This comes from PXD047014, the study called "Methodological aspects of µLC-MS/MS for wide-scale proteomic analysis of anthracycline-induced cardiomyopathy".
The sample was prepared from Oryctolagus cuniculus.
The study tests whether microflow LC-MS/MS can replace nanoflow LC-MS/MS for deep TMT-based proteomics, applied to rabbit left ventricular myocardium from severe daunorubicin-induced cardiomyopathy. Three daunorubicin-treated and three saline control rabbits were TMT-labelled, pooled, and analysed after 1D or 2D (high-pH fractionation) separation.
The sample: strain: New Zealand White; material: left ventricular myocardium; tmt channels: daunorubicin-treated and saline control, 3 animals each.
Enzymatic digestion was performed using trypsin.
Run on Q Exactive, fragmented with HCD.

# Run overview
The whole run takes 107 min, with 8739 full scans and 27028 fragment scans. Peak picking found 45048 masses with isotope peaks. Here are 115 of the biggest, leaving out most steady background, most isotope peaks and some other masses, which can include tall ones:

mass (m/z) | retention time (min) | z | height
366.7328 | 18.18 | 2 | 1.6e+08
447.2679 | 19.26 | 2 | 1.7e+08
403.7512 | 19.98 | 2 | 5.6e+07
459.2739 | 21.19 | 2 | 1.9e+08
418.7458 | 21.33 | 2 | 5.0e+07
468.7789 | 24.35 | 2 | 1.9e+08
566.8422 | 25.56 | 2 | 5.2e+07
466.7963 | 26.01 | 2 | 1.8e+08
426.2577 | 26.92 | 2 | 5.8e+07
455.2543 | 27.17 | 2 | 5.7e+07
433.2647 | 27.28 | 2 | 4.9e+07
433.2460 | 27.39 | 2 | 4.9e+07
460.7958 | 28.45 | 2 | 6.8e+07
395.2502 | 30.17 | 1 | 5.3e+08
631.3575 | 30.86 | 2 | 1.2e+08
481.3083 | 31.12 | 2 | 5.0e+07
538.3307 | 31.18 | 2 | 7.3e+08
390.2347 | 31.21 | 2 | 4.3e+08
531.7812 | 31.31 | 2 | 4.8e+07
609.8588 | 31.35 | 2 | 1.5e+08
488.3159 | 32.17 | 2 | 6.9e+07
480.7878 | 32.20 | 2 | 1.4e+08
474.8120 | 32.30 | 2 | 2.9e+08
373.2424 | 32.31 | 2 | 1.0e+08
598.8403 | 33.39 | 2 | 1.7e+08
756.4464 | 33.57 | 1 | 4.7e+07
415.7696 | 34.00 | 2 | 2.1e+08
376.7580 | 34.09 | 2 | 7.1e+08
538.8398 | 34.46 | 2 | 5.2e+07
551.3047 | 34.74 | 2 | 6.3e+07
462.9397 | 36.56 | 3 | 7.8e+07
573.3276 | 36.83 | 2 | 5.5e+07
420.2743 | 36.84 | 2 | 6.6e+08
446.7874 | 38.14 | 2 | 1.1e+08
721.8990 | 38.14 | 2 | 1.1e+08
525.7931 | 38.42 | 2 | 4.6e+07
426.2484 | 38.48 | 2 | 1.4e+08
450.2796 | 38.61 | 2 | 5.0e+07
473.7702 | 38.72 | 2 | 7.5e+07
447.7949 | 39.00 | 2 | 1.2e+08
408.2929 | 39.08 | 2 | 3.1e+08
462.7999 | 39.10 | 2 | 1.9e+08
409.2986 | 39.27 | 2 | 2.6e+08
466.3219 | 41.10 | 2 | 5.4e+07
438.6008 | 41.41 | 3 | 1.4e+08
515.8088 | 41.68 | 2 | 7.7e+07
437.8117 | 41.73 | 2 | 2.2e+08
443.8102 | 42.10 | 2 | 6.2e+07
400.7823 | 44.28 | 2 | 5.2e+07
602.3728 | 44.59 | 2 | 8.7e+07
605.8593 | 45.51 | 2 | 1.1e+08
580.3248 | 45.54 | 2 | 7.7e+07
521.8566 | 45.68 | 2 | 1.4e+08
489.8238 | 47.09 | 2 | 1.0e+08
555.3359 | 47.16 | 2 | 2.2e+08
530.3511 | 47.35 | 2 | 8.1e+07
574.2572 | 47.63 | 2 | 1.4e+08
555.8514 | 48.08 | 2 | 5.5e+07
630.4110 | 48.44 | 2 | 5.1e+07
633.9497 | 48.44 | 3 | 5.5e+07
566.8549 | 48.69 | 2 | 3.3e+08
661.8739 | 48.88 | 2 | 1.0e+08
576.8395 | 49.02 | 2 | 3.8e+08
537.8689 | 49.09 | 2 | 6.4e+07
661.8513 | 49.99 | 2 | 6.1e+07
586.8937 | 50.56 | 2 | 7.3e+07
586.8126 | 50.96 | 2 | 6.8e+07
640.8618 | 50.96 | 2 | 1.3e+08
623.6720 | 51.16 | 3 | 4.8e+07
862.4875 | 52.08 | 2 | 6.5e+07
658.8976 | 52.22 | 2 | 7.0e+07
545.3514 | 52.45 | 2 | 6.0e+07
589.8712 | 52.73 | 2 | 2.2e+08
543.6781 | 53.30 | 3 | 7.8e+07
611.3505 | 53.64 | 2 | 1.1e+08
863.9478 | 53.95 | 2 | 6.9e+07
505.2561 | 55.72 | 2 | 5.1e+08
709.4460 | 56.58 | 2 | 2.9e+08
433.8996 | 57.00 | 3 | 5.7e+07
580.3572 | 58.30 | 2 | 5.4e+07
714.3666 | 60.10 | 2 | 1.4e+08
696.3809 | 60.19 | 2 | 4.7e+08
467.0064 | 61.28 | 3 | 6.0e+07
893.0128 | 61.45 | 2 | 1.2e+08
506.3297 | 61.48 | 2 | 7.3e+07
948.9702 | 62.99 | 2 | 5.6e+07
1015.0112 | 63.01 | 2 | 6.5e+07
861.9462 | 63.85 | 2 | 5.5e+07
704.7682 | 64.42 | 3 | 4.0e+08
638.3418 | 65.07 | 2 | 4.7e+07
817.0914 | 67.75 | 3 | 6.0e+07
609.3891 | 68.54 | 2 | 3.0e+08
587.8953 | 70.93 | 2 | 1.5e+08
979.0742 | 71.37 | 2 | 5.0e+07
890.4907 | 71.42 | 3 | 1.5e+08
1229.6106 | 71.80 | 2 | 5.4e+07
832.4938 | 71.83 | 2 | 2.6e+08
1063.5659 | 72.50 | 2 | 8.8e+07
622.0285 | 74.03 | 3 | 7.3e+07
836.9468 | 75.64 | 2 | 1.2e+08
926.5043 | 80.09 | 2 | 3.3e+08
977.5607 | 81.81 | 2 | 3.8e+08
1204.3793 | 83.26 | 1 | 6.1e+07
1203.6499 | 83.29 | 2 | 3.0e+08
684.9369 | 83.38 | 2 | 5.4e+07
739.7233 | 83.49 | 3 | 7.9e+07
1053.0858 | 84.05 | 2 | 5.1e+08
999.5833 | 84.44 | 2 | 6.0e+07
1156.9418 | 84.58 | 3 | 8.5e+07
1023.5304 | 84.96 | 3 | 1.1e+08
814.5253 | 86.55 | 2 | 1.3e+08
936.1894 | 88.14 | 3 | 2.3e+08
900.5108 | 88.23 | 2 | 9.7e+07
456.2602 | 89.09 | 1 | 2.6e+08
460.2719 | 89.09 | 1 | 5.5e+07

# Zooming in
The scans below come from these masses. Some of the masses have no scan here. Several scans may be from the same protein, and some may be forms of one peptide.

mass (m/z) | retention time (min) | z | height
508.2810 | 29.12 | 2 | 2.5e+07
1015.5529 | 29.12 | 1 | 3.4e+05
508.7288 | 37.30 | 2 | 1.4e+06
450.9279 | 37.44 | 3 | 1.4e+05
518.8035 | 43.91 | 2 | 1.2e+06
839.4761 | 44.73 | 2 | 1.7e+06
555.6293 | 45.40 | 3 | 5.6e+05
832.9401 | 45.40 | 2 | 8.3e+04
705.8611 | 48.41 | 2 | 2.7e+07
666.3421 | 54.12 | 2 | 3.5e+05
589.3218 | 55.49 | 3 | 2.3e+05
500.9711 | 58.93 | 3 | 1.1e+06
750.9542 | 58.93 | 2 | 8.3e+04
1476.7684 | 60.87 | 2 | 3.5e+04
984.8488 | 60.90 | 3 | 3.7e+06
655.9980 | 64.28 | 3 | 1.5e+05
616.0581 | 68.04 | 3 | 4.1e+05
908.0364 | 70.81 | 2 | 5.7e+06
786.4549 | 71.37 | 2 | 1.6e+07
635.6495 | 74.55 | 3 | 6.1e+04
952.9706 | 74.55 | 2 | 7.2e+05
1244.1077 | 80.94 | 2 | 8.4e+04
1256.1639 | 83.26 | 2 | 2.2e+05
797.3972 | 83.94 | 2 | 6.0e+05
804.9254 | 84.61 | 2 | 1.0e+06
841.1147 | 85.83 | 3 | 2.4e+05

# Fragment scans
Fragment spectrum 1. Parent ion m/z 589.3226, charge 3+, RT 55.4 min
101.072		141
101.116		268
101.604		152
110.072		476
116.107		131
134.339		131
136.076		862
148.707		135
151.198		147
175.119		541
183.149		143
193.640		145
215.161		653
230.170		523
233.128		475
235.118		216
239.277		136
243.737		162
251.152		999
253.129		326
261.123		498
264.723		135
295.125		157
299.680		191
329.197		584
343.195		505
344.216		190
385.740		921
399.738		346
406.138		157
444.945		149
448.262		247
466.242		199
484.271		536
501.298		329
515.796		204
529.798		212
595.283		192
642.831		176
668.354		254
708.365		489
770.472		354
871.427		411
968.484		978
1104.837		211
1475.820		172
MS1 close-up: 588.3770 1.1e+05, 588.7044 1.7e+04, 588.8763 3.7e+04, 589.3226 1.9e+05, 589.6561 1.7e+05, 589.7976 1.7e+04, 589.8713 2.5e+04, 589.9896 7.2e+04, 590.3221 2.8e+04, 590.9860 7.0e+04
Likeliest peptide: [+229.1629]-RDPSLPYLEQYR (near certain)
Protein: E3 ubiquitin-protein ligase RNF130 (TBC1D9B, A0A5F9C927)
Peak annotations:
| m/z | ion |
|---|---|
| 101.072 | immonium Q |
| 136.076 | immonium Y |
| 175.119 | y_1 |
| 193.640 | b_1 2+ |
| 230.170 | intact tag |
| 233.128 | int PY-CO |
| 251.152 | b_2 2+ |
| 261.123 | int PY |
| 299.680 | b_3 2+ |
| 343.195 | b_4 2+ |
| 399.738 | b_5 2+ |
| 448.262 | b_6 2+ |
| 466.242 | y_3 |
| 484.271 | b_2-NH3 |
| 501.298 | b_2 |
| 529.798 | b_7 2+ |
| 595.283 | y_4 |
| 668.354 | b_4-NH3 |
| 708.365 | y_5 |
| 871.427 | y_6 |
| 968.484 | y_7 |

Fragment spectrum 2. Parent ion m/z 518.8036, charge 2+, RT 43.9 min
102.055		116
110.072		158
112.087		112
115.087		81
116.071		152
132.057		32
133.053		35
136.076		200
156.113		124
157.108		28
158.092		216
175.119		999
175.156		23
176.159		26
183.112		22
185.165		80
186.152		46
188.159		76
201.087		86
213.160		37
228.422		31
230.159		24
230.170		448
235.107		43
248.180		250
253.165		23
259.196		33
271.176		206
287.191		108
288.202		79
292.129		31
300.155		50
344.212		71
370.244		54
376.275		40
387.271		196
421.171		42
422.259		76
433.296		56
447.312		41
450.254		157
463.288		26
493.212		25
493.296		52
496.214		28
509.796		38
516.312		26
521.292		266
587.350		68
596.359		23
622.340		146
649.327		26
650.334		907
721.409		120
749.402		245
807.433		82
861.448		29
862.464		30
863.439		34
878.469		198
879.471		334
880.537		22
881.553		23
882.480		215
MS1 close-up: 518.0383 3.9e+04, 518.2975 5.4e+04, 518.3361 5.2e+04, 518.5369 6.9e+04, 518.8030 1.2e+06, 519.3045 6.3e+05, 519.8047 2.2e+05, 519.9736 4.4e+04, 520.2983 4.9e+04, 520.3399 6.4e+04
Likeliest peptide: [+229.1629]-GYAEVLR (very likely)
Protein: Protein phosphatase 1 regulatory subunit (PPP1R12B, A0A5F9CKM6)
Peak annotations:
| m/z | ion |
|---|---|
| 102.055 | immonium E |
| 112.087 | immonium R-NH3 |
| 136.076 | immonium Y |
| 157.108 | y_1-H2O |
| 158.092 | y_1-NH3 |
| 175.119 | y_1 |
| 185.165 | int VL-CO |
| 201.087 | int AE |
| 213.160 | int VL |
| 230.170 | intact tag |
| 235.107 | int YA |
| 259.196 | a_1 |
| 271.176 | y_2-NH3 |
| 287.191 | b_1 |
| 288.202 | y_2 |
| 300.155 | int AEV |
| 370.244 | y_3-NH3 |
| 387.271 | y_3 |
| 422.259 | a_2 |
| 450.254 | b_2 |
| 493.296 | a_3 |
| 509.796 | p-H2O 2+ |
| 516.312 | y_4 |
| 521.292 | b_3 |
| 587.350 | y_5 |
| 622.340 | a_4 |
| 650.334 | b_4 |
| 721.409 | a_5 |
| 749.402 | b_5 |

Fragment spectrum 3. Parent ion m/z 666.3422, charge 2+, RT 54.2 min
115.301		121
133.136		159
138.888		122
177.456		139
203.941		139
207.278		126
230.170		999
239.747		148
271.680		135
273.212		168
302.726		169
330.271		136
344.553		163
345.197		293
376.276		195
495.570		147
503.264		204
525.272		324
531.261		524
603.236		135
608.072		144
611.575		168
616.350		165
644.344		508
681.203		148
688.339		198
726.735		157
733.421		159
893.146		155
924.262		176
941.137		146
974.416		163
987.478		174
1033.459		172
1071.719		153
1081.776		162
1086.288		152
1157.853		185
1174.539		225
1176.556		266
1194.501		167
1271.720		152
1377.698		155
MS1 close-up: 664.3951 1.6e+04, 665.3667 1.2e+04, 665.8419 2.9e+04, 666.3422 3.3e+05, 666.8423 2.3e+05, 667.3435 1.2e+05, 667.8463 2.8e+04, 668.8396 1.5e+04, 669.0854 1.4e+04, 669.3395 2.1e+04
Likeliest peptide: [+229.1629]-DGELYC[+45.9877]K[+229.1629] (likely) or [+229.1629]-DGEIYC[+45.9877]K[+229.1629] (long shot)
Protein: Cysteine and glycine rich protein 3 (CSRP3, A0A5F9CT29)
Peak annotations, taking the likeliest candidate:
| m/z | ion |
|---|---|
| 230.170 | intact tag |
| 345.197 | b_1 |
| 376.276 | y_1 |
| 503.264 | a_3 |
| 525.272 | y_2 |
| 531.261 | b_3 |
| 616.350 | a_4 |
| 644.344 | b_4 |
| 688.339 | y_3 |
| 987.478 | y_6 |

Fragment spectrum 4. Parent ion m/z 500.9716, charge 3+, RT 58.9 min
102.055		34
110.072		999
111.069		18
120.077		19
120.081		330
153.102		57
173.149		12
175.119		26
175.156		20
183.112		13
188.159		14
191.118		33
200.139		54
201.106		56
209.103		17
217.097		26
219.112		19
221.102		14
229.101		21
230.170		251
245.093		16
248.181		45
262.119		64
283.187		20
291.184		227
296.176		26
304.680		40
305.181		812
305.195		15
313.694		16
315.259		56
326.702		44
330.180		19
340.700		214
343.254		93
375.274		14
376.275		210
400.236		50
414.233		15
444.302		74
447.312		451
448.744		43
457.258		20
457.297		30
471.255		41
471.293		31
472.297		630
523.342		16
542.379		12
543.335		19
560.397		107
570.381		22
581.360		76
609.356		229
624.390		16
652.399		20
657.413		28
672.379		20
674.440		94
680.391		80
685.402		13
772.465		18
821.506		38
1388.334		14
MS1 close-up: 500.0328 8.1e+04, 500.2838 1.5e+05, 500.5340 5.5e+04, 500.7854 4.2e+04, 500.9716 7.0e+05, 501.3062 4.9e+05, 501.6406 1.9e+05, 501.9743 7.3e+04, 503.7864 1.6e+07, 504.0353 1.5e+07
Likeliest peptide: [+229.1629]-LEHAFNIAK[+229.1629] (near certain)
Protein: Calponin-homology (CH) domain-containing protein (G1TQ93)
Peak annotations:
| m/z | ion |
|---|---|
| 102.055 | immonium E |
| 110.072 | immonium H |
| 120.081 | immonium F |
| 191.118 | int AF-CO |
| 209.103 | int HA |
| 219.112 | int AF |
| 230.170 | intact tag |
| 262.119 | int FN |
| 296.176 | b_3-H2O 2+ |
| 305.181 | b_3 2+ |
| 315.259 | a_1 |
| 340.700 | b_4 2+ |
| 343.254 | b_1 |
| 376.275 | y_1 |
| 414.233 | b_5 2+ |
| 444.302 | a_2 |
| 447.312 | y_2 |
| 471.255 | b_6 2+ |
| 472.297 | b_2 |
| 560.397 | y_3 |
| 581.360 | a_3 |
| 609.356 | b_3 |
| 652.399 | a_4 |
| 657.413 | y_4-NH3 |
| 674.440 | y_4 |
| 680.391 | b_4 |
| 821.506 | y_5 |

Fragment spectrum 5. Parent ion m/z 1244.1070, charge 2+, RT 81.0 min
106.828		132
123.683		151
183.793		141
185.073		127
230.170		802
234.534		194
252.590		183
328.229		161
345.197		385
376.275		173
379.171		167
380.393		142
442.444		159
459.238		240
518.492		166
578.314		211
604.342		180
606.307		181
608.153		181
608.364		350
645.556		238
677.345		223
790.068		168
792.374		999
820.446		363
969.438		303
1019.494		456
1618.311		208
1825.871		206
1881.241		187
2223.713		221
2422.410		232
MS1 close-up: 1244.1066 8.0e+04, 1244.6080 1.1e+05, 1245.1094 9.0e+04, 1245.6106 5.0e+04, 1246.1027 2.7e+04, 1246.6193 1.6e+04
Likeliest peptide: [+229.1629]-DNFADVQVSVVDC[+45.9877]PDMTK[+229.1629] (near certain)
Protein: Chromosome 11 open reading frame 54 (C11orf54, G1T443)
Peak annotations:
| m/z | ion |
|---|---|
| 230.170 | intact tag |
| 345.197 | b_1 |
| 376.275 | y_1 |
| 459.238 | b_2 |
| 578.314 | a_3 |
| 606.307 | b_3 |
| 608.364 | y_3 |
| 677.345 | b_4 |
| 792.374 | b_5 |
| 820.446 | y_5 |
| 969.438 | y_6 |
| 1019.494 | b_7 |

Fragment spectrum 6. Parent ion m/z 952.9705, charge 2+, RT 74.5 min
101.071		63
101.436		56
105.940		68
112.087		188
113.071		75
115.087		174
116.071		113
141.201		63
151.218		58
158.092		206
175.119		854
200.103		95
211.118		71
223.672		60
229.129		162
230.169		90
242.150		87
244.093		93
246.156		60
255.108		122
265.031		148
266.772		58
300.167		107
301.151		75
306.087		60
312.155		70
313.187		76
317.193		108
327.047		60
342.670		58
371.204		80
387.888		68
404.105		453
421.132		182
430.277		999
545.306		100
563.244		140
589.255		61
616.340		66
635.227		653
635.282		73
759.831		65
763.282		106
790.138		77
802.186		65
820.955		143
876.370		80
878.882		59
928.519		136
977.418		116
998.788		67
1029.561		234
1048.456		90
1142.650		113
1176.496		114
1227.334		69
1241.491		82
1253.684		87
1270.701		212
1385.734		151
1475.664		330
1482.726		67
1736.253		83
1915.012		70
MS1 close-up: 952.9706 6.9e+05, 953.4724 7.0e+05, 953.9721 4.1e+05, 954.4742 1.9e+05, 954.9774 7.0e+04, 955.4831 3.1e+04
Likeliest peptide: C[+45.9877]DRVDQLTAQLADLAAR (near certain)
Protein: Vinculin (VCL, A0A5F9D1N8)
Peak annotations:
| m/z | ion |
|---|---|
| 101.071 | immonium Q |
| 112.087 | immonium R-NH3 |
| 158.092 | y_1-NH3 |
| 175.119 | y_1 |
| 200.103 | int AQ |
| 229.129 | y_2-NH3 |
| 242.150 | int QL |
| 244.093 | int DQ |
| 246.156 | y_2 |
| 265.031 | b_2 |
| 300.167 | y_3-NH3 |
| 301.151 | int TAQ |
| 313.187 | int AQL |
| 317.193 | y_3 |
| 371.204 | int DRV |
| 404.105 | b_3-NH3 |
| 421.132 | b_3 |
| 430.277 | y_4 |
| 545.306 | y_5 |
| 616.340 | y_6 |
| 635.227 | b_5 |
| 763.282 | b_6 |
| 820.955 | y_15 2+ |
| 876.370 | b_7 |
| 928.519 | y_9 |
| 977.418 | b_8 |
| 1029.561 | y_10 |
| 1048.456 | b_9 |
| 1142.650 | y_11 |
| 1253.684 | y_12-NH3 |
| 1270.701 | y_12 |
| 1385.734 | y_13 |
| 1475.664 | b_13 |

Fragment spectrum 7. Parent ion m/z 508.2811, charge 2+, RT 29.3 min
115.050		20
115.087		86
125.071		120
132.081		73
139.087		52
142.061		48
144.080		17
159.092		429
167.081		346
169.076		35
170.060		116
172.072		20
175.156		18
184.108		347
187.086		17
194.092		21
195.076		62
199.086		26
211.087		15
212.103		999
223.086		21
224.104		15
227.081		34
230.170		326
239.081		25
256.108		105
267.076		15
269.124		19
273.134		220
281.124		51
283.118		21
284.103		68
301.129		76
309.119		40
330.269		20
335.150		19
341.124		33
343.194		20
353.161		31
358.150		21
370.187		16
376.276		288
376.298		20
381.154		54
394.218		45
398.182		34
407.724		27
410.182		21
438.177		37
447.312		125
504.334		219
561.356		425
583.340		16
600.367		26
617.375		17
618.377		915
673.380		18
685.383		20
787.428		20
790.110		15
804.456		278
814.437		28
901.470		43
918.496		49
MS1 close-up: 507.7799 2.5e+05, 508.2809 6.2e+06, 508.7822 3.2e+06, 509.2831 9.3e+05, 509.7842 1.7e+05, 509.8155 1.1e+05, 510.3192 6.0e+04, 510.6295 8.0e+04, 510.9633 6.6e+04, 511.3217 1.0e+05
Likeliest peptide: PNWGGGAK[+229.1629] (near certain)
Protein: Cysteine and glycine rich protein 3 (CSRP3, A0A5F9CT29)
Peak annotations:
| m/z | ion |
|---|---|
| 115.050 | int GG |
| 159.092 | immonium W |
| 172.072 | int GGG |
| 184.108 | a_2 |
| 194.092 | b_2-H2O |
| 195.076 | b_2-NH3 |
| 212.103 | b_2 |
| 230.170 | intact tag |
| 273.134 | int NW-CO |
| 301.129 | int NW |
| 358.150 | int NWG |
| 370.187 | a_3 |
| 376.276 | y_1 |
| 381.154 | b_3-NH3 |
| 394.218 | y_6-NH3 2+ |
| 398.182 | b_3 |
| 438.177 | b_4-NH3 |
| 447.312 | y_2 |
| 504.334 | y_3 |
| 561.356 | y_4 |
| 618.377 | y_5 |
| 787.428 | y_6-NH3 |
| 804.456 | y_6 |
| 901.470 | y_7-NH3 |
| 918.496 | y_7 |

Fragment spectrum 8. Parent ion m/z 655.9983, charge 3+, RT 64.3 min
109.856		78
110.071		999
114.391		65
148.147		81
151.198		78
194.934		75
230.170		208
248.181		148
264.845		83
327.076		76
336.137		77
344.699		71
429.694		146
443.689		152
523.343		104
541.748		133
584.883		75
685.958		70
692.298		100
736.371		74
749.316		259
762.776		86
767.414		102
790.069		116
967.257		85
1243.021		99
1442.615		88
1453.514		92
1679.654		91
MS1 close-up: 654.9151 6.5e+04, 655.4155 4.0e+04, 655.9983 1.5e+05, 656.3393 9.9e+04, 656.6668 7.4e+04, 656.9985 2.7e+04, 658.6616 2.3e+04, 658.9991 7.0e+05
Likeliest peptide: [+229.1629]-DC[+45.9877]PTGHLTVDEFK[+229.1629] (very likely)
Protein: Hippocalcin-like protein 1 (HPCAL1, G1TN08)
Peak annotations:
| m/z | ion |
|---|---|
| 110.071 | immonium H |
| 230.170 | intact tag |
| 443.689 | b_6 2+ |
| 523.343 | y_2 |
| 541.748 | b_8-H2O 2+ |
| 692.298 | b_4 |
| 749.316 | b_5 |
| 767.414 | y_4 |

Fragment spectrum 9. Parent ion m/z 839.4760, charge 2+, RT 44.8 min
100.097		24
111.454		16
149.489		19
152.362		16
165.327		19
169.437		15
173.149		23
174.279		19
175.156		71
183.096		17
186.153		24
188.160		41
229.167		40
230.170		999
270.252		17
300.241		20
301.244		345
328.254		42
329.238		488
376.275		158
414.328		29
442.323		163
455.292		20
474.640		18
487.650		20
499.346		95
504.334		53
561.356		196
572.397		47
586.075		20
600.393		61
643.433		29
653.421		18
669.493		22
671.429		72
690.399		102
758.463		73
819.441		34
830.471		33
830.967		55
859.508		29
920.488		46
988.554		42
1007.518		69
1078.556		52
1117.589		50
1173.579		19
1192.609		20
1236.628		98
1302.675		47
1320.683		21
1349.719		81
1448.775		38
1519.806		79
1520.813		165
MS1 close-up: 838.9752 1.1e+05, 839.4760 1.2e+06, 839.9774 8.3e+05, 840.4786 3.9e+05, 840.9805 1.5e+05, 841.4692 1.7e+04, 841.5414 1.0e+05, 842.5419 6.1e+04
Likeliest peptide: [+229.1629]-VLGTASTEEGQK[+229.1629] (near certain)
Protein: Quinone oxidoreductase (CRYZ, G1SIW8)
Peak annotations:
| m/z | ion |
|---|---|
| 230.170 | intact tag |
| 301.244 | a_1 |
| 329.238 | b_1 |
| 376.275 | y_1 |
| 414.328 | a_2 |
| 442.323 | b_2 |
| 499.346 | b_3 |
| 504.334 | y_2 |
| 561.356 | y_3 |
| 572.397 | a_4 |
| 600.393 | b_4 |
| 643.433 | a_5 |
| 653.421 | b_5-H2O |
| 671.429 | b_5 |
| 690.399 | y_4 |
| 758.463 | b_6 |
| 819.441 | y_5 |
| 830.471 | p-H2O 2+ |
| 830.967 | p-NH3 2+ |
| 859.508 | b_7 |
| 920.488 | y_6 |
| 988.554 | b_8 |
| 1007.518 | y_7 |
| 1078.556 | y_8 |
| 1117.589 | b_9 |
| 1236.628 | y_10 |
| 1302.675 | b_11 |
| 1349.719 | y_11 |

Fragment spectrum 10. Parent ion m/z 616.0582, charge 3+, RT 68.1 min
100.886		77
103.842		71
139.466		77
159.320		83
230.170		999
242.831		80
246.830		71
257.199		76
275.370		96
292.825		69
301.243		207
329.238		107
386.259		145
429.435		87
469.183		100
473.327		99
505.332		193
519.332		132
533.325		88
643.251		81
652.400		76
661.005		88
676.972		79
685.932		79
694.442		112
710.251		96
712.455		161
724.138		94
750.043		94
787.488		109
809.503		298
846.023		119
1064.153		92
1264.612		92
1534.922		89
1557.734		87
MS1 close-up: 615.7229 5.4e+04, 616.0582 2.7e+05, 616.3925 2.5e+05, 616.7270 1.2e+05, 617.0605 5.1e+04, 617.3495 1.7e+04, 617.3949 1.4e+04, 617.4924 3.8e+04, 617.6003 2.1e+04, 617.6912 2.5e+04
Likeliest peptide: [+229.1629]-VGFFK[+229.1629]PPAAK[+229.1629]P (near certain)
Protein: DUF1279 domain-containing protein (A0A5F9C9Q8)
Peak annotations:
| m/z | ion |
|---|---|
| 230.170 | intact tag |
| 301.243 | a_1 |
| 329.238 | b_1 |
| 386.259 | b_2 |
| 473.327 | y_2 |
| 505.332 | a_3 |
| 519.332 | b_5 2+ |
| 533.325 | b_3 |
| 652.400 | int FFK[+229.1629] |
| 694.442 | int PPAAK[+229.1629] |
| 712.455 | y_5 |
| 809.503 | y_6 |

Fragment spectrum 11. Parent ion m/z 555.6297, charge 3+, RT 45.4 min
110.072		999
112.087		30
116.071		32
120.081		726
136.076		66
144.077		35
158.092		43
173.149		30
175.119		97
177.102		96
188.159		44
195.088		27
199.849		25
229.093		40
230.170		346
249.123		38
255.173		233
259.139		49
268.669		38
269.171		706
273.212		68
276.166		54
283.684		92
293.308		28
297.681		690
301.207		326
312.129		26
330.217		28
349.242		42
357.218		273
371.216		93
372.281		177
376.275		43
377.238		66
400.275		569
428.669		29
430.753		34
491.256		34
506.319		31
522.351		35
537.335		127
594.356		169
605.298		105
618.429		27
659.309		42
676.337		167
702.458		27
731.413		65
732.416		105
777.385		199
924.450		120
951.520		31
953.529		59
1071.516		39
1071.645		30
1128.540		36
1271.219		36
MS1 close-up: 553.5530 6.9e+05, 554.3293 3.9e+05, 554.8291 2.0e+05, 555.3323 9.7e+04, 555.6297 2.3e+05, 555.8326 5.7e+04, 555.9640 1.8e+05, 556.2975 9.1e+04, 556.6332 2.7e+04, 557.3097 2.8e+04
Likeliest peptide: [+229.1629]-AVHGFFTANNTTR (near certain)
Protein: 26S proteasome non-ATPase regulatory subunit 3 (PSMD3, A0A5F9C2R0)
Peak annotations:
| m/z | ion |
|---|---|
| 110.072 | immonium H |
| 112.087 | immonium R-NH3 |
| 120.081 | immonium F |
| 158.092 | y_1-NH3 |
| 175.119 | y_1 |
| 195.088 | int HG |
| 229.093 | int NN |
| 230.170 | intact tag |
| 249.123 | int FT |
| 259.139 | y_2-NH3 |
| 269.171 | b_3 2+ |
| 273.212 | a_1 |
| 276.166 | y_2 |
| 297.681 | b_4 2+ |
| 301.207 | b_1 |
| 371.216 | b_5 2+ |
| 372.281 | a_2 |
| 400.275 | b_2 |
| 491.256 | y_4 |
| 537.335 | b_3 |
| 594.356 | b_4 |
| 605.298 | y_5 |
| 659.309 | y_6-NH3 |
| 676.337 | y_6 |
| 777.385 | y_7 |
| 924.450 | y_8 |
| 1071.516 | y_9 |
| 1128.540 | y_10 |

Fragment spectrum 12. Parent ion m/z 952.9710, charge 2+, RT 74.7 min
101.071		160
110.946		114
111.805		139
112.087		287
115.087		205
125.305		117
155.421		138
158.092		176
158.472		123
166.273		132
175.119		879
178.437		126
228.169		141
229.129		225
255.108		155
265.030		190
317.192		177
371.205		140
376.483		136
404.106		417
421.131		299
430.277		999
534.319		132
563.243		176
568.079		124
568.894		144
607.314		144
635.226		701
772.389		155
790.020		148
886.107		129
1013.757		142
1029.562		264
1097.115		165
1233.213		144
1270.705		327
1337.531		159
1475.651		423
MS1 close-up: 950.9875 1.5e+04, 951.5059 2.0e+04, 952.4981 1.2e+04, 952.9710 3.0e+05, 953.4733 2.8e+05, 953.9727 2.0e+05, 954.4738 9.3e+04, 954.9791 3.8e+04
Same precursor as scan 6 and at about the same time. Recurring here: that scan's b_3, b_5, b_13, y_1, y_3, y_4, y_10 and y_12.
Likeliest peptide: C[+45.9877]DRVDQLTAQLADLAAR (very likely)
Protein: Vinculin (VCL, A0A5F9D1N8)
Peak annotations:
| m/z | ion |
|---|---|
| 101.071 | immonium Q |
| 112.087 | immonium R-NH3 |
| 158.092 | y_1-NH3 |
| 175.119 | y_1 |
| 229.129 | y_2-NH3 |
| 265.030 | b_2 |
| 317.192 | y_3 |
| 371.205 | int DRV |
| 404.106 | b_3-NH3 |
| 421.131 | b_3 |
| 430.277 | y_4 |
| 635.226 | b_5 |
| 1029.562 | y_10 |
| 1270.705 | y_12 |
| 1475.651 | b_13 |

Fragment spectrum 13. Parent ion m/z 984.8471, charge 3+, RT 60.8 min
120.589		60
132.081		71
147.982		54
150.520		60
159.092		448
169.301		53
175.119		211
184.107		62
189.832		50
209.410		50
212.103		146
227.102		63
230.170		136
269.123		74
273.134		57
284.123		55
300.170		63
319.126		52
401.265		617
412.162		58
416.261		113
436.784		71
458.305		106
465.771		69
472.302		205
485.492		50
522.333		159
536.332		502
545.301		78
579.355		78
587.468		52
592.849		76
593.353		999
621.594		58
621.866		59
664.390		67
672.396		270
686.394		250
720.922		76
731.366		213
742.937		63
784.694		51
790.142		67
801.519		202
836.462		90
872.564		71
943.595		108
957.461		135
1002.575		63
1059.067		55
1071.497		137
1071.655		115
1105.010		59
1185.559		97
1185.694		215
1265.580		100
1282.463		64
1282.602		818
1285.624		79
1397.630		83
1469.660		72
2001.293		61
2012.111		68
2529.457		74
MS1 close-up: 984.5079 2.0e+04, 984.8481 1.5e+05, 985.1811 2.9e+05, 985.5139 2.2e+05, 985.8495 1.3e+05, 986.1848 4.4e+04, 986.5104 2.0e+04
Likeliest peptide: [+229.1629]-K[+229.1629]VDAAQNWLADPNGGPEGEEQIR (near certain)
Protein: Vinculin (VCL, A0A5F9D1N8)
Peak annotations:
| m/z | ion |
|---|---|
| 159.092 | immonium W |
| 175.119 | y_1 |
| 184.107 | int PN-CO |
| 212.103 | int PN |
| 227.102 | int PE |
| 230.170 | intact tag |
| 269.123 | int PNG |
| 284.123 | int ADP |
| 300.170 | int WL |
| 401.265 | b_3 2+ |
| 416.261 | y_3 |
| 436.784 | b_4 2+ |
| 472.302 | b_5 2+ |
| 536.332 | b_6 2+ |
| 545.301 | y_4 |
| 593.353 | b_7 2+ |
| 686.394 | b_8 2+ |
| 731.366 | y_6 |
| 742.937 | b_9 2+ |
| 801.519 | b_3 |
| 872.564 | b_4 |
| 943.595 | b_5 |
| 957.461 | y_8 |
| 1071.497 | y_10 |
| 1071.655 | b_6 |
| 1185.559 | y_11 |
| 1185.694 | b_7 |
| 1265.580 | y_12-NH3 |
| 1282.602 | y_12 |
| 1397.630 | y_13 |

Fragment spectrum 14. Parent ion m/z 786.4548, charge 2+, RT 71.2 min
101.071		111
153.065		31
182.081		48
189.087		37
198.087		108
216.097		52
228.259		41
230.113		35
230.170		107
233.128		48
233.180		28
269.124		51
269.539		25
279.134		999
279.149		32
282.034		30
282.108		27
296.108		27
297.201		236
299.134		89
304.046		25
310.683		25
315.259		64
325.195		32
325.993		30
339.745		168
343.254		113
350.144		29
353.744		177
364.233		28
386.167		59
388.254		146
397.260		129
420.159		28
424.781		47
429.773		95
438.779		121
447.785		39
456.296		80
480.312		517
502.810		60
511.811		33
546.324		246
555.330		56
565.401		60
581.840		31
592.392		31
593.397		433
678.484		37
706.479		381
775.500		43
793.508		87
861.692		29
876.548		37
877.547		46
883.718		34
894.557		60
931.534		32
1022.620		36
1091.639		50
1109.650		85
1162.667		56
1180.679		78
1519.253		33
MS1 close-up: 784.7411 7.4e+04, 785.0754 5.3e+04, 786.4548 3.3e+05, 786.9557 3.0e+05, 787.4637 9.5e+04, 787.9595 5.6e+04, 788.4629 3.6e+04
Likeliest peptide: [+229.1629]-IHLISTQSAIPY (near certain)
Protein: Fibrinogen gamma chain (FGG, A0A5F9CEA5)
Peak annotations:
| m/z | ion |
|---|---|
| 101.071 | immonium Q |
| 182.081 | y_1 |
| 189.087 | int ST |
| 198.087 | int QS-H2O |
| 216.097 | int QS |
| 230.113 | int TQ |
| 230.170 | intact tag |
| 279.134 | y_2 |
| 315.259 | a_1 |
| 343.254 | b_1 |
| 364.233 | int HLI |
| 438.779 | b_6-H2O 2+ |
| 447.785 | b_6 2+ |
| 480.312 | b_2 |
| 502.810 | b_7-H2O 2+ |
| 511.811 | b_7 2+ |
| 546.324 | b_8-H2O 2+ |
| 555.330 | b_8 2+ |
| 565.401 | a_3 |
| 581.840 | b_9-H2O 2+ |
| 593.397 | b_3 |
| 678.484 | a_4 |
| 706.479 | b_4 |
| 775.500 | b_5-H2O |
| 793.508 | b_5 |
| 876.548 | b_6-H2O |
| 894.557 | b_6 |
| 1022.620 | b_7 |
| 1091.639 | b_8-H2O |
| 1109.650 | b_8 |
| 1162.667 | b_9-H2O |
| 1180.679 | b_9 |

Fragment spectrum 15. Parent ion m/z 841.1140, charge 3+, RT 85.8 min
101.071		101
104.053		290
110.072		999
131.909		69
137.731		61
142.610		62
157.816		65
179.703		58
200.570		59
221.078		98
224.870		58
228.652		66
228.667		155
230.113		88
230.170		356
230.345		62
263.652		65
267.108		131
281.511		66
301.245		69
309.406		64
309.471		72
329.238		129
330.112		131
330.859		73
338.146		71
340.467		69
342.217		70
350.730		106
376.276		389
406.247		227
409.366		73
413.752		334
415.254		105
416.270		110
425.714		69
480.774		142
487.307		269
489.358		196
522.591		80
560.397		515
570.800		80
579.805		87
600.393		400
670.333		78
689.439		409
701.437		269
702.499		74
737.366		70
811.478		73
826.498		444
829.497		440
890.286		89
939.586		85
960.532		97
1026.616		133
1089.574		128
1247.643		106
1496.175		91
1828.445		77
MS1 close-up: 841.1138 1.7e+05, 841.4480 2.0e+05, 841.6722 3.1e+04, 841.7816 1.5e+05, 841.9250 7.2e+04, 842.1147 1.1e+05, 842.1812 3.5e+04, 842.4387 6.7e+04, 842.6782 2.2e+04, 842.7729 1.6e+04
Likeliest peptide: [+229.1629]-VSALTQMESAC[+45.9877]VSIHEALK[+229.1629] (near certain)
Protein: Transmembrane emp24 domain-containing protein 7 (TMED7, G1T0B4)
Peak annotations:
| m/z | ion |
|---|---|
| 101.071 | immonium Q |
| 104.053 | immonium M |
| 110.072 | immonium H |
| 230.113 | int TQ |
| 230.170 | intact tag |
| 267.108 | int HE |
| 301.245 | a_1 |
| 329.238 | b_1 |
| 338.146 | int HEA |
| 376.276 | y_1 |
| 413.752 | y_5 2+ |
| 416.270 | b_2 |
| 487.307 | b_3 |
| 489.358 | y_2 |
| 560.397 | y_3 |
| 600.393 | b_4 |
| 689.439 | y_4 |
| 701.437 | b_5 |
| 811.478 | b_6-H2O |
| 826.498 | y_5 |
| 829.497 | b_6 |
| 939.586 | y_6 |
| 960.532 | b_7 |
| 1026.616 | y_7 |
| 1089.574 | b_8 |
| 1247.643 | b_10 |

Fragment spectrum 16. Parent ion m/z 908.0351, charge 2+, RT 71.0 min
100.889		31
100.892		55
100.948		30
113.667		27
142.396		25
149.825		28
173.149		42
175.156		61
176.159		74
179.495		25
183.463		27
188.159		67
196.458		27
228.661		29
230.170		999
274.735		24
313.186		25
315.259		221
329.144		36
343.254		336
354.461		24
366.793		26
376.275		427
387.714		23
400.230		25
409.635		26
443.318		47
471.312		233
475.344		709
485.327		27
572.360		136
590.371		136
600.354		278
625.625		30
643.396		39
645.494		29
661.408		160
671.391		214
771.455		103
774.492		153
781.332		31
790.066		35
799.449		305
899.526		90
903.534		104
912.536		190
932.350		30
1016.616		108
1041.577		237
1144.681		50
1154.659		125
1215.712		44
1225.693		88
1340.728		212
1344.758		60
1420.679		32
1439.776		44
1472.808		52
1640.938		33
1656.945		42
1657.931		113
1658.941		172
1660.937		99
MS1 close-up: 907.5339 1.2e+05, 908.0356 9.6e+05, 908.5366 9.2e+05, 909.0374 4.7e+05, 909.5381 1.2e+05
Likeliest peptide: [+229.1629]-LQEAQLELADVK[+229.1629] (near certain)
Protein: Protein phosphatase 1 regulatory subunit (PPP1R12B, A0A5F9CKM6)
Peak annotations:
| m/z | ion |
|---|---|
| 230.170 | intact tag |
| 313.186 | int AQL |
| 315.259 | a_1 |
| 329.144 | int QEA |
| 343.254 | b_1 |
| 376.275 | y_1 |
| 443.318 | a_2 |
| 471.312 | b_2 |
| 475.344 | y_2 |
| 572.360 | a_3 |
| 590.371 | y_3 |
| 600.354 | b_3 |
| 643.396 | y_4-H2O |
| 661.408 | y_4 |
| 671.391 | b_4 |
| 771.455 | a_5 |
| 774.492 | y_5 |
| 799.449 | b_5 |
| 899.526 | p-NH3 2+ |
| 903.534 | y_6 |
| 912.536 | b_6 |
| 1016.616 | y_7 |
| 1041.577 | b_7 |
| 1144.681 | y_8 |
| 1154.659 | b_8 |
| 1215.712 | y_9 |
| 1225.693 | b_9 |
| 1340.728 | b_10 |
| 1344.758 | y_10 |
| 1472.808 | y_11 |

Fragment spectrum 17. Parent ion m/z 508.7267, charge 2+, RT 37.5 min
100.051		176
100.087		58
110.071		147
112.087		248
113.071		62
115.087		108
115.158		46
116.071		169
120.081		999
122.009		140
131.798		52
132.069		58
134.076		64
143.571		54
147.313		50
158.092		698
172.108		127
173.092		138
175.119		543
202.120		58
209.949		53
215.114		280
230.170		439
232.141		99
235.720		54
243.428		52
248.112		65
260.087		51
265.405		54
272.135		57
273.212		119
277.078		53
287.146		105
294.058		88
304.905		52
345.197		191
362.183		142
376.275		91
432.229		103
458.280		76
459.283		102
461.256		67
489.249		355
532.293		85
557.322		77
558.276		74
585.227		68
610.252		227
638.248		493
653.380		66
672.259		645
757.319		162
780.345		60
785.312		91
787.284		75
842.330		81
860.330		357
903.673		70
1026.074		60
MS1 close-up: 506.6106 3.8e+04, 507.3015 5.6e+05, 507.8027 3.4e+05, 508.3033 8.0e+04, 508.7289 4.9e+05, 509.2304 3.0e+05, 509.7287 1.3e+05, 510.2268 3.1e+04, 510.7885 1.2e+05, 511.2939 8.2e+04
Likeliest peptide: [+229.1629]-DSGC[+45.9877]FGR (near certain)
Protein: Natriuretic peptides B (G1TPG4)
Peak annotations:
| m/z | ion |
|---|---|
| 112.087 | immonium R-NH3 |
| 120.081 | immonium F |
| 158.092 | y_1-NH3 |
| 175.119 | y_1 |
| 215.114 | y_2-NH3 |
| 230.170 | intact tag |
| 232.141 | y_2 |
| 294.058 | int SGC[+45.9877] |
| 345.197 | b_1 |
| 362.183 | y_3-NH3 |
| 432.229 | b_2 |
| 461.256 | a_3 |
| 489.249 | b_3 |
| 585.227 | y_5 |
| 610.252 | a_4 |
| 638.248 | b_4 |
| 672.259 | y_6 |
| 757.319 | a_5 |
| 785.312 | b_5 |
| 842.330 | b_6 |

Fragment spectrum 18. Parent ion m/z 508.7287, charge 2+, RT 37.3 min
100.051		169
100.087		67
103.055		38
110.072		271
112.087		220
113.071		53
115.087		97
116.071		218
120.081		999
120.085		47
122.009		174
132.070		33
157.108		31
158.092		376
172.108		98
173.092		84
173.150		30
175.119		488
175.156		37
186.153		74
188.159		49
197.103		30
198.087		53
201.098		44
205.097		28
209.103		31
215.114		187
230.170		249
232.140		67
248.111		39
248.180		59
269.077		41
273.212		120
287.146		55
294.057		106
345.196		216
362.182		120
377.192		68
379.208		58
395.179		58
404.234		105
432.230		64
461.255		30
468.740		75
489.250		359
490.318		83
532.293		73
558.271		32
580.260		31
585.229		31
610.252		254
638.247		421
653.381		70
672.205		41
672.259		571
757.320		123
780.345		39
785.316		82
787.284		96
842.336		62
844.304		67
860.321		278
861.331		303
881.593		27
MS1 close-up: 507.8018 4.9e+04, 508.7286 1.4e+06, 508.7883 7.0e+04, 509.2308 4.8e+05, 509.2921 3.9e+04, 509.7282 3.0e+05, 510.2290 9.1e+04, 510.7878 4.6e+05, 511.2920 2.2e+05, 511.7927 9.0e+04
Same precursor as scan 17 and at about the same time. Shared peaks include that scan's b_3, b_4, b_5, b_6, y_1, y_2, y_5 and y_6.
Likeliest peptide: [+229.1629]-DSGC[+45.9877]FGR (near certain)
Protein: Natriuretic peptides B (G1TPG4)
Peak annotations:
| m/z | ion |
|---|---|
| 112.087 | immonium R-NH3 |
| 120.081 | immonium F |
| 157.108 | y_1-H2O |
| 158.092 | y_1-NH3 |
| 175.119 | y_1 |
| 205.097 | int FG |
| 215.114 | y_2-NH3 |
| 230.170 | intact tag |
| 232.140 | y_2 |
| 294.057 | int SGC[+45.9877] |
| 345.196 | b_1 |
| 362.182 | y_3-NH3 |
| 379.208 | y_3 |
| 404.234 | a_2 |
| 432.230 | b_2 |
| 461.255 | a_3 |
| 489.250 | b_3 |
| 585.229 | y_5 |
| 610.252 | a_4 |
| 638.247 | b_4 |
| 672.259 | y_6 |
| 757.320 | a_5 |
| 785.316 | b_5 |
| 842.336 | b_6 |

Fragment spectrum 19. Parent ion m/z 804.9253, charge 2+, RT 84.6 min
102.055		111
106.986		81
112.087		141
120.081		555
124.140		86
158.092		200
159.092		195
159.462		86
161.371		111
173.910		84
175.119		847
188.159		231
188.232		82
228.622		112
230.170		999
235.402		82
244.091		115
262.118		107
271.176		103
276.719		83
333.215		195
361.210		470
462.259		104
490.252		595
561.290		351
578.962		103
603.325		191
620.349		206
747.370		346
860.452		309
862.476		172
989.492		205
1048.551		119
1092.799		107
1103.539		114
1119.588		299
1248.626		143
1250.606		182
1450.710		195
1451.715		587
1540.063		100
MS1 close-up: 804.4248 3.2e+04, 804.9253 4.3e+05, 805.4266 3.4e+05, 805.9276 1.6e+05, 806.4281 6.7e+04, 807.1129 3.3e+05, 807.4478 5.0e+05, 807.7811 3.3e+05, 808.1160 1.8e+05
Likeliest peptide: [+229.1629]-MEAWLENFALR (near certain)
Protein: Calponin-homology (CH) domain-containing protein (G1TQ93)
Peak annotations:
| m/z | ion |
|---|---|
| 102.055 | immonium E |
| 112.087 | immonium R-NH3 |
| 120.081 | immonium F |
| 158.092 | y_1-NH3 |
| 159.092 | immonium W |
| 175.119 | y_1 |
| 230.170 | intact tag |
| 244.091 | int EN |
| 262.118 | int NF |
| 271.176 | y_2-NH3 |
| 333.215 | a_1 |
| 361.210 | b_1 |
| 462.259 | a_2 |
| 490.252 | b_2 |
| 561.290 | b_3 |
| 603.325 | y_5-NH3 |
| 620.349 | y_5 |
| 747.370 | b_4 |
| 860.452 | b_5 |
| 862.476 | y_7 |
| 989.492 | b_6 |
| 1048.551 | y_8 |
| 1103.539 | b_7 |
| 1119.588 | y_9 |
| 1248.626 | y_10 |
| 1250.606 | b_8 |

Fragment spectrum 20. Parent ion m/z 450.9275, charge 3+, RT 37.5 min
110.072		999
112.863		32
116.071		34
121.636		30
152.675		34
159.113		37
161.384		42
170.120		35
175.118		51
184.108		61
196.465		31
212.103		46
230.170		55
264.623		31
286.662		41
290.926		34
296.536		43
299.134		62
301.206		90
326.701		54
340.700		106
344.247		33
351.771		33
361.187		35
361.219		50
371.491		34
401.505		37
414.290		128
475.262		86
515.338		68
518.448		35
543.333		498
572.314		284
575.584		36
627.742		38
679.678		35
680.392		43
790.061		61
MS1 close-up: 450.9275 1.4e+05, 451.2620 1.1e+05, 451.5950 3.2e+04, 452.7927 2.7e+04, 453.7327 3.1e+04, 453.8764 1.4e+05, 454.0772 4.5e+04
Likeliest peptide: [+229.1629]-ALEHVPNSVR (near certain)
Protein: Pre-mRNA-processing factor 6 (PRPF6, A0A5F9C4T6)
Peak annotations:
| m/z | ion |
|---|---|
| 110.072 | immonium H |
| 175.118 | y_1 |
| 184.108 | int PN-CO |
| 212.103 | int PN |
| 230.170 | intact tag |
| 286.662 | y_5 2+ |
| 299.134 | int PNS |
| 301.206 | b_1 |
| 340.700 | b_4 2+ |
| 361.219 | y_3 |
| 414.290 | b_2 |
| 475.262 | y_4 |
| 515.338 | a_3 |
| 543.333 | b_3 |
| 572.314 | y_5 |
| 680.392 | b_4 |

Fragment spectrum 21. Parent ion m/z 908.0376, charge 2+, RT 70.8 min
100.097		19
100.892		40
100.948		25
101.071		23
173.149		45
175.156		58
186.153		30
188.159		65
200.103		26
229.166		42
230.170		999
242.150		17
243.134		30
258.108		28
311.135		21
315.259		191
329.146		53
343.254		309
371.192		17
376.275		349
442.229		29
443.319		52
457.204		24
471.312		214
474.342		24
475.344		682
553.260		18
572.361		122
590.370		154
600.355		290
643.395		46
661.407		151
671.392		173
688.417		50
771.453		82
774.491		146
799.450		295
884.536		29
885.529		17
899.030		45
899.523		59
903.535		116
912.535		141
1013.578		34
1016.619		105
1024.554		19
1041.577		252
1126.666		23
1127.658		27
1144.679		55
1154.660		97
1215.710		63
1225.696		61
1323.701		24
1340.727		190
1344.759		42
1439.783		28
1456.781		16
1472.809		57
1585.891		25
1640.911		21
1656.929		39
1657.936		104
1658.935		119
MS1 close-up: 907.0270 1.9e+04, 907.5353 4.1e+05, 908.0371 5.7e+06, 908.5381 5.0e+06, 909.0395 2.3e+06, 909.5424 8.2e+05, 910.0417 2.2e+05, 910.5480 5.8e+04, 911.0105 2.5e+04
The same precursor as scan 16 and at about the same time. The peaks in common include that scan's y_4, y_5, y_6, y_7, y_8, y_9, y_10 and y_11.
Likeliest peptide: [+229.1629]-LQEAQLELADVK[+229.1629] (near certain)
Protein: Protein phosphatase 1 regulatory subunit (PPP1R12B, A0A5F9CKM6)
Peak annotations:
| m/z | ion |
|---|---|
| 101.071 | immonium Q |
| 200.103 | int AQ |
| 230.170 | intact tag |
| 242.150 | int QL |
| 243.134 | int LE |
| 258.108 | int QE |
| 311.135 | int QEA-H2O |
| 315.259 | a_1 |
| 329.146 | int QEA |
| 343.254 | b_1 |
| 371.192 | int QLE |
| 376.275 | y_1 |
| 442.229 | int EAQL |
| 443.319 | a_2 |
| 457.204 | int QEAQ |
| 471.312 | b_2 |
| 475.344 | y_2 |
| 572.361 | a_3 |
| 590.370 | y_3 |
| 600.355 | b_3 |
| 643.395 | y_4-H2O |
| 661.407 | y_4 |
| 671.392 | b_4 |
| 771.453 | a_5 |
| 774.491 | y_5 |
| 799.450 | b_5 |
| 884.536 | a_6 |
| 885.529 | y_6-H2O |
| 899.030 | p-H2O 2+ |
| 899.523 | p-NH3 2+ |
| 903.535 | y_6 |
| 912.535 | b_6 |
| 1013.578 | a_7 |
| 1016.619 | y_7 |
| 1024.554 | b_7-NH3 |
| 1041.577 | b_7 |
| 1126.666 | y_8-H2O |
| 1127.658 | y_8-NH3 |
| 1144.679 | y_8 |
| 1154.660 | b_8 |
| 1215.710 | y_9 |
| 1225.696 | b_9 |
| 1323.701 | b_10-NH3 |
| 1340.727 | b_10 |
| 1344.759 | y_10 |
| 1439.783 | b_11 |
| 1472.809 | y_11 |

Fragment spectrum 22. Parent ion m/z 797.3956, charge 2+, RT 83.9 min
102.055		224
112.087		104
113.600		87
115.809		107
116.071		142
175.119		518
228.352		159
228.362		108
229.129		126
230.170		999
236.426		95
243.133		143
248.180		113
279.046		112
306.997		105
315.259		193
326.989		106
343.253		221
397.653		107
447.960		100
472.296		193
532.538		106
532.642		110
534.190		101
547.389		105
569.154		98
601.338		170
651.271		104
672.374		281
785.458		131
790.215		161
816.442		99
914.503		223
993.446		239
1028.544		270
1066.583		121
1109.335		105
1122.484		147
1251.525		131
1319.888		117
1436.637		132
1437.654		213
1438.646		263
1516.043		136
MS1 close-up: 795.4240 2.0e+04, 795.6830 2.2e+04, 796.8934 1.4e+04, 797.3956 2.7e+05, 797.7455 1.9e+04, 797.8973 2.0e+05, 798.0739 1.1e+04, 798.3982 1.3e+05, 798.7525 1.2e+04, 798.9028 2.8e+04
Likeliest peptide: [+229.1629]-LEEALENLC[+45.9877]ER (near certain)
Protein: Canopy FGF signaling regulator 4 (CNPY4, G1SD09)
Peak annotations:
| m/z | ion |
|---|---|
| 102.055 | immonium E |
| 112.087 | immonium R-NH3 |
| 175.119 | y_1 |
| 230.170 | intact tag |
| 315.259 | a_1 |
| 343.253 | b_1 |
| 472.296 | b_2 |
| 601.338 | b_3 |
| 672.374 | b_4 |
| 785.458 | b_5 |
| 914.503 | b_6 |
| 993.446 | y_8 |
| 1028.544 | b_7 |
| 1122.484 | y_9 |
| 1251.525 | y_10 |

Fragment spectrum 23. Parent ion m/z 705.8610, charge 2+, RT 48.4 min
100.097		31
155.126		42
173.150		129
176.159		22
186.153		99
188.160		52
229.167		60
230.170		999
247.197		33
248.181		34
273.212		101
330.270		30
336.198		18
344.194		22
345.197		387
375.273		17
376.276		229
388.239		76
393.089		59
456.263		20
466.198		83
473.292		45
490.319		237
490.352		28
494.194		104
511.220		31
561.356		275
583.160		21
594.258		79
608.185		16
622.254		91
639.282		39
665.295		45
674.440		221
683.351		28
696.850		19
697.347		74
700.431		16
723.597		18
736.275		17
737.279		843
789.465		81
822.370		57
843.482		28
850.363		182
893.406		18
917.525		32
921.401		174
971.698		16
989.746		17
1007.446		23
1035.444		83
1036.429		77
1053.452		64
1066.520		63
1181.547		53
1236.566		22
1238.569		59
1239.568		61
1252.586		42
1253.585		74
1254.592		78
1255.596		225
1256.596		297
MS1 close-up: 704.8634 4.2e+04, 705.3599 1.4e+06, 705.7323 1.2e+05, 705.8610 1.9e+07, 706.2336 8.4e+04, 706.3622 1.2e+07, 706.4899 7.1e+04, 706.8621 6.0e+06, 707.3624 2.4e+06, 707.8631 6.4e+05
Likeliest peptide: [+229.1629]-DC[+45.9877]QDIANK[+229.1629] (near certain)
Protein: Fibrinogen gamma chain (FGG, A0A5F9CEA5)
Peak annotations:
| m/z | ion |
|---|---|
| 230.170 | intact tag |
| 345.197 | b_1 |
| 376.276 | y_1 |
| 393.089 | int C[+45.9877]QD |
| 466.198 | a_2 |
| 473.292 | y_2-NH3 |
| 490.319 | y_2 |
| 494.194 | b_2 |
| 561.356 | y_3 |
| 594.258 | a_3 |
| 622.254 | b_3 |
| 674.440 | y_4 |
| 696.850 | p-H2O 2+ |
| 697.347 | p-NH3 2+ |
| 737.279 | b_4 |
| 789.465 | y_5 |
| 822.370 | a_5 |
| 850.363 | b_5 |
| 893.406 | a_6 |
| 917.525 | y_6 |
| 921.401 | b_6 |
| 1007.446 | a_7 |
| 1035.444 | b_7 |
| 1066.520 | y_7 |

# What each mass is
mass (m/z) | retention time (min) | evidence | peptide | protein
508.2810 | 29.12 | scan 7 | PNWGGGAK[+229.1629] | CSRP3
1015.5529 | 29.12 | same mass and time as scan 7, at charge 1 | PNWGGGAK[+229.1629] | CSRP3
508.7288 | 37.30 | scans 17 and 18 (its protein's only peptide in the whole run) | [+229.1629]-DSGC[+45.9877]FGR | Natriuretic peptides B (G1TPG4) (rests on one peptide)
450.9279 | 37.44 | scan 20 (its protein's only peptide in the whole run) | [+229.1629]-ALEHVPNSVR | PRPF6 (rests on one peptide)
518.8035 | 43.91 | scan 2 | [+229.1629]-GYAEVLR | PPP1R12B
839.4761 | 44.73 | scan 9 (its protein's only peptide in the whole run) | [+229.1629]-VLGTASTEEGQK[+229.1629] | CRYZ (rests on one peptide)
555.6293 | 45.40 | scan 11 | [+229.1629]-AVHGFFTANNTTR | PSMD3
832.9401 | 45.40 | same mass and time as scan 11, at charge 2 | [+229.1629]-AVHGFFTANNTTR | PSMD3
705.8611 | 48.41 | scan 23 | [+229.1629]-DC[+45.9877]QDIANK[+229.1629] | FGG
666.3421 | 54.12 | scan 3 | [+229.1629]-DGELYC[+45.9877]K[+229.1629] (I or L uncertain) | CSRP3
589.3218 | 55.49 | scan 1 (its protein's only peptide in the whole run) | [+229.1629]-RDPSLPYLEQYR | TBC1D9B (rests on one peptide)
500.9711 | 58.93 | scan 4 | [+229.1629]-LEHAFNIAK[+229.1629] | Calponin-homology (CH) domain-containing protein (G1TQ93)
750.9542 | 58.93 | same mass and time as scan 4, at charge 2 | [+229.1629]-LEHAFNIAK[+229.1629] | Calponin-homology (CH) domain-containing protein (G1TQ93)
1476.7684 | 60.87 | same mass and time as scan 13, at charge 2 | [+229.1629]-K[+229.1629]VDAAQNWLADPNGGPEGEEQIR | VCL
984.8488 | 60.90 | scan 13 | [+229.1629]-K[+229.1629]VDAAQNWLADPNGGPEGEEQIR | VCL
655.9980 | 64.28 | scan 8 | [+229.1629]-DC[+45.9877]PTGHLTVDEFK[+229.1629] | HPCAL1
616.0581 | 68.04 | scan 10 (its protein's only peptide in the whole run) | [+229.1629]-VGFFK[+229.1629]PPAAK[+229.1629]P | DUF1279 domain-containing protein (A0A5F9C9Q8) (rests on one peptide)
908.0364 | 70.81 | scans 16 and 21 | [+229.1629]-LQEAQLELADVK[+229.1629] | PPP1R12B
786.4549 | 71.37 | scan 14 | [+229.1629]-IHLISTQSAIPY | FGG
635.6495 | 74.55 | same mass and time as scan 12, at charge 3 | C[+45.9877]DRVDQLTAQLADLAAR | VCL
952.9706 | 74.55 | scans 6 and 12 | C[+45.9877]DRVDQLTAQLADLAAR | VCL
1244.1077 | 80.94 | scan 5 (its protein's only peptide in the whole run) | [+229.1629]-DNFADVQVSVVDC[+45.9877]PDMTK[+229.1629] | C11orf54 (rests on one peptide)
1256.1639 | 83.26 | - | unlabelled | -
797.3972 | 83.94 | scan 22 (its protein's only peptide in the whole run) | [+229.1629]-LEEALENLC[+45.9877]ER | CNPY4 (rests on one peptide)
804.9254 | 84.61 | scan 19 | [+229.1629]-MEAWLENFALR | Calponin-homology (CH) domain-containing protein (G1TQ93)
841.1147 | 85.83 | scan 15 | [+229.1629]-VSALTQMESAC[+45.9877]VSIHEALK[+229.1629] | TMED7

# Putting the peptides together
- Scans 2, 16 and 21: 2 peptides of Protein phosphatase 1 regulatory subunit (PPP1R12B, A0A5F9CKM6). These scans cover residues 228-234 and 958-969 of its 1056 residues.
- Scans 3 and 7: 2 peptides of Cysteine and glycine rich protein 3 (CSRP3, A0A5F9CT29). These scans cover residues 53-60 and 214-220 of its 245 residues.
- Scans 4 and 19: 2 peptides of Calponin-homology (CH) domain-containing protein (G1TQ93). These scans cover residues 188-196 and 632-642 of its 772 residues.
- Scans 6, 12 and 13: 2 peptides of Vinculin (VCL, A0A5F9D1N8). These scans cover residues 475-497 and 633-649 of its 1241 residues.
- Scans 14 and 23: 2 peptides of Fibrinogen gamma chain (FGG, A0A5F9CEA5). These scans cover residues 178-185 and 259-270 of its 450 residues.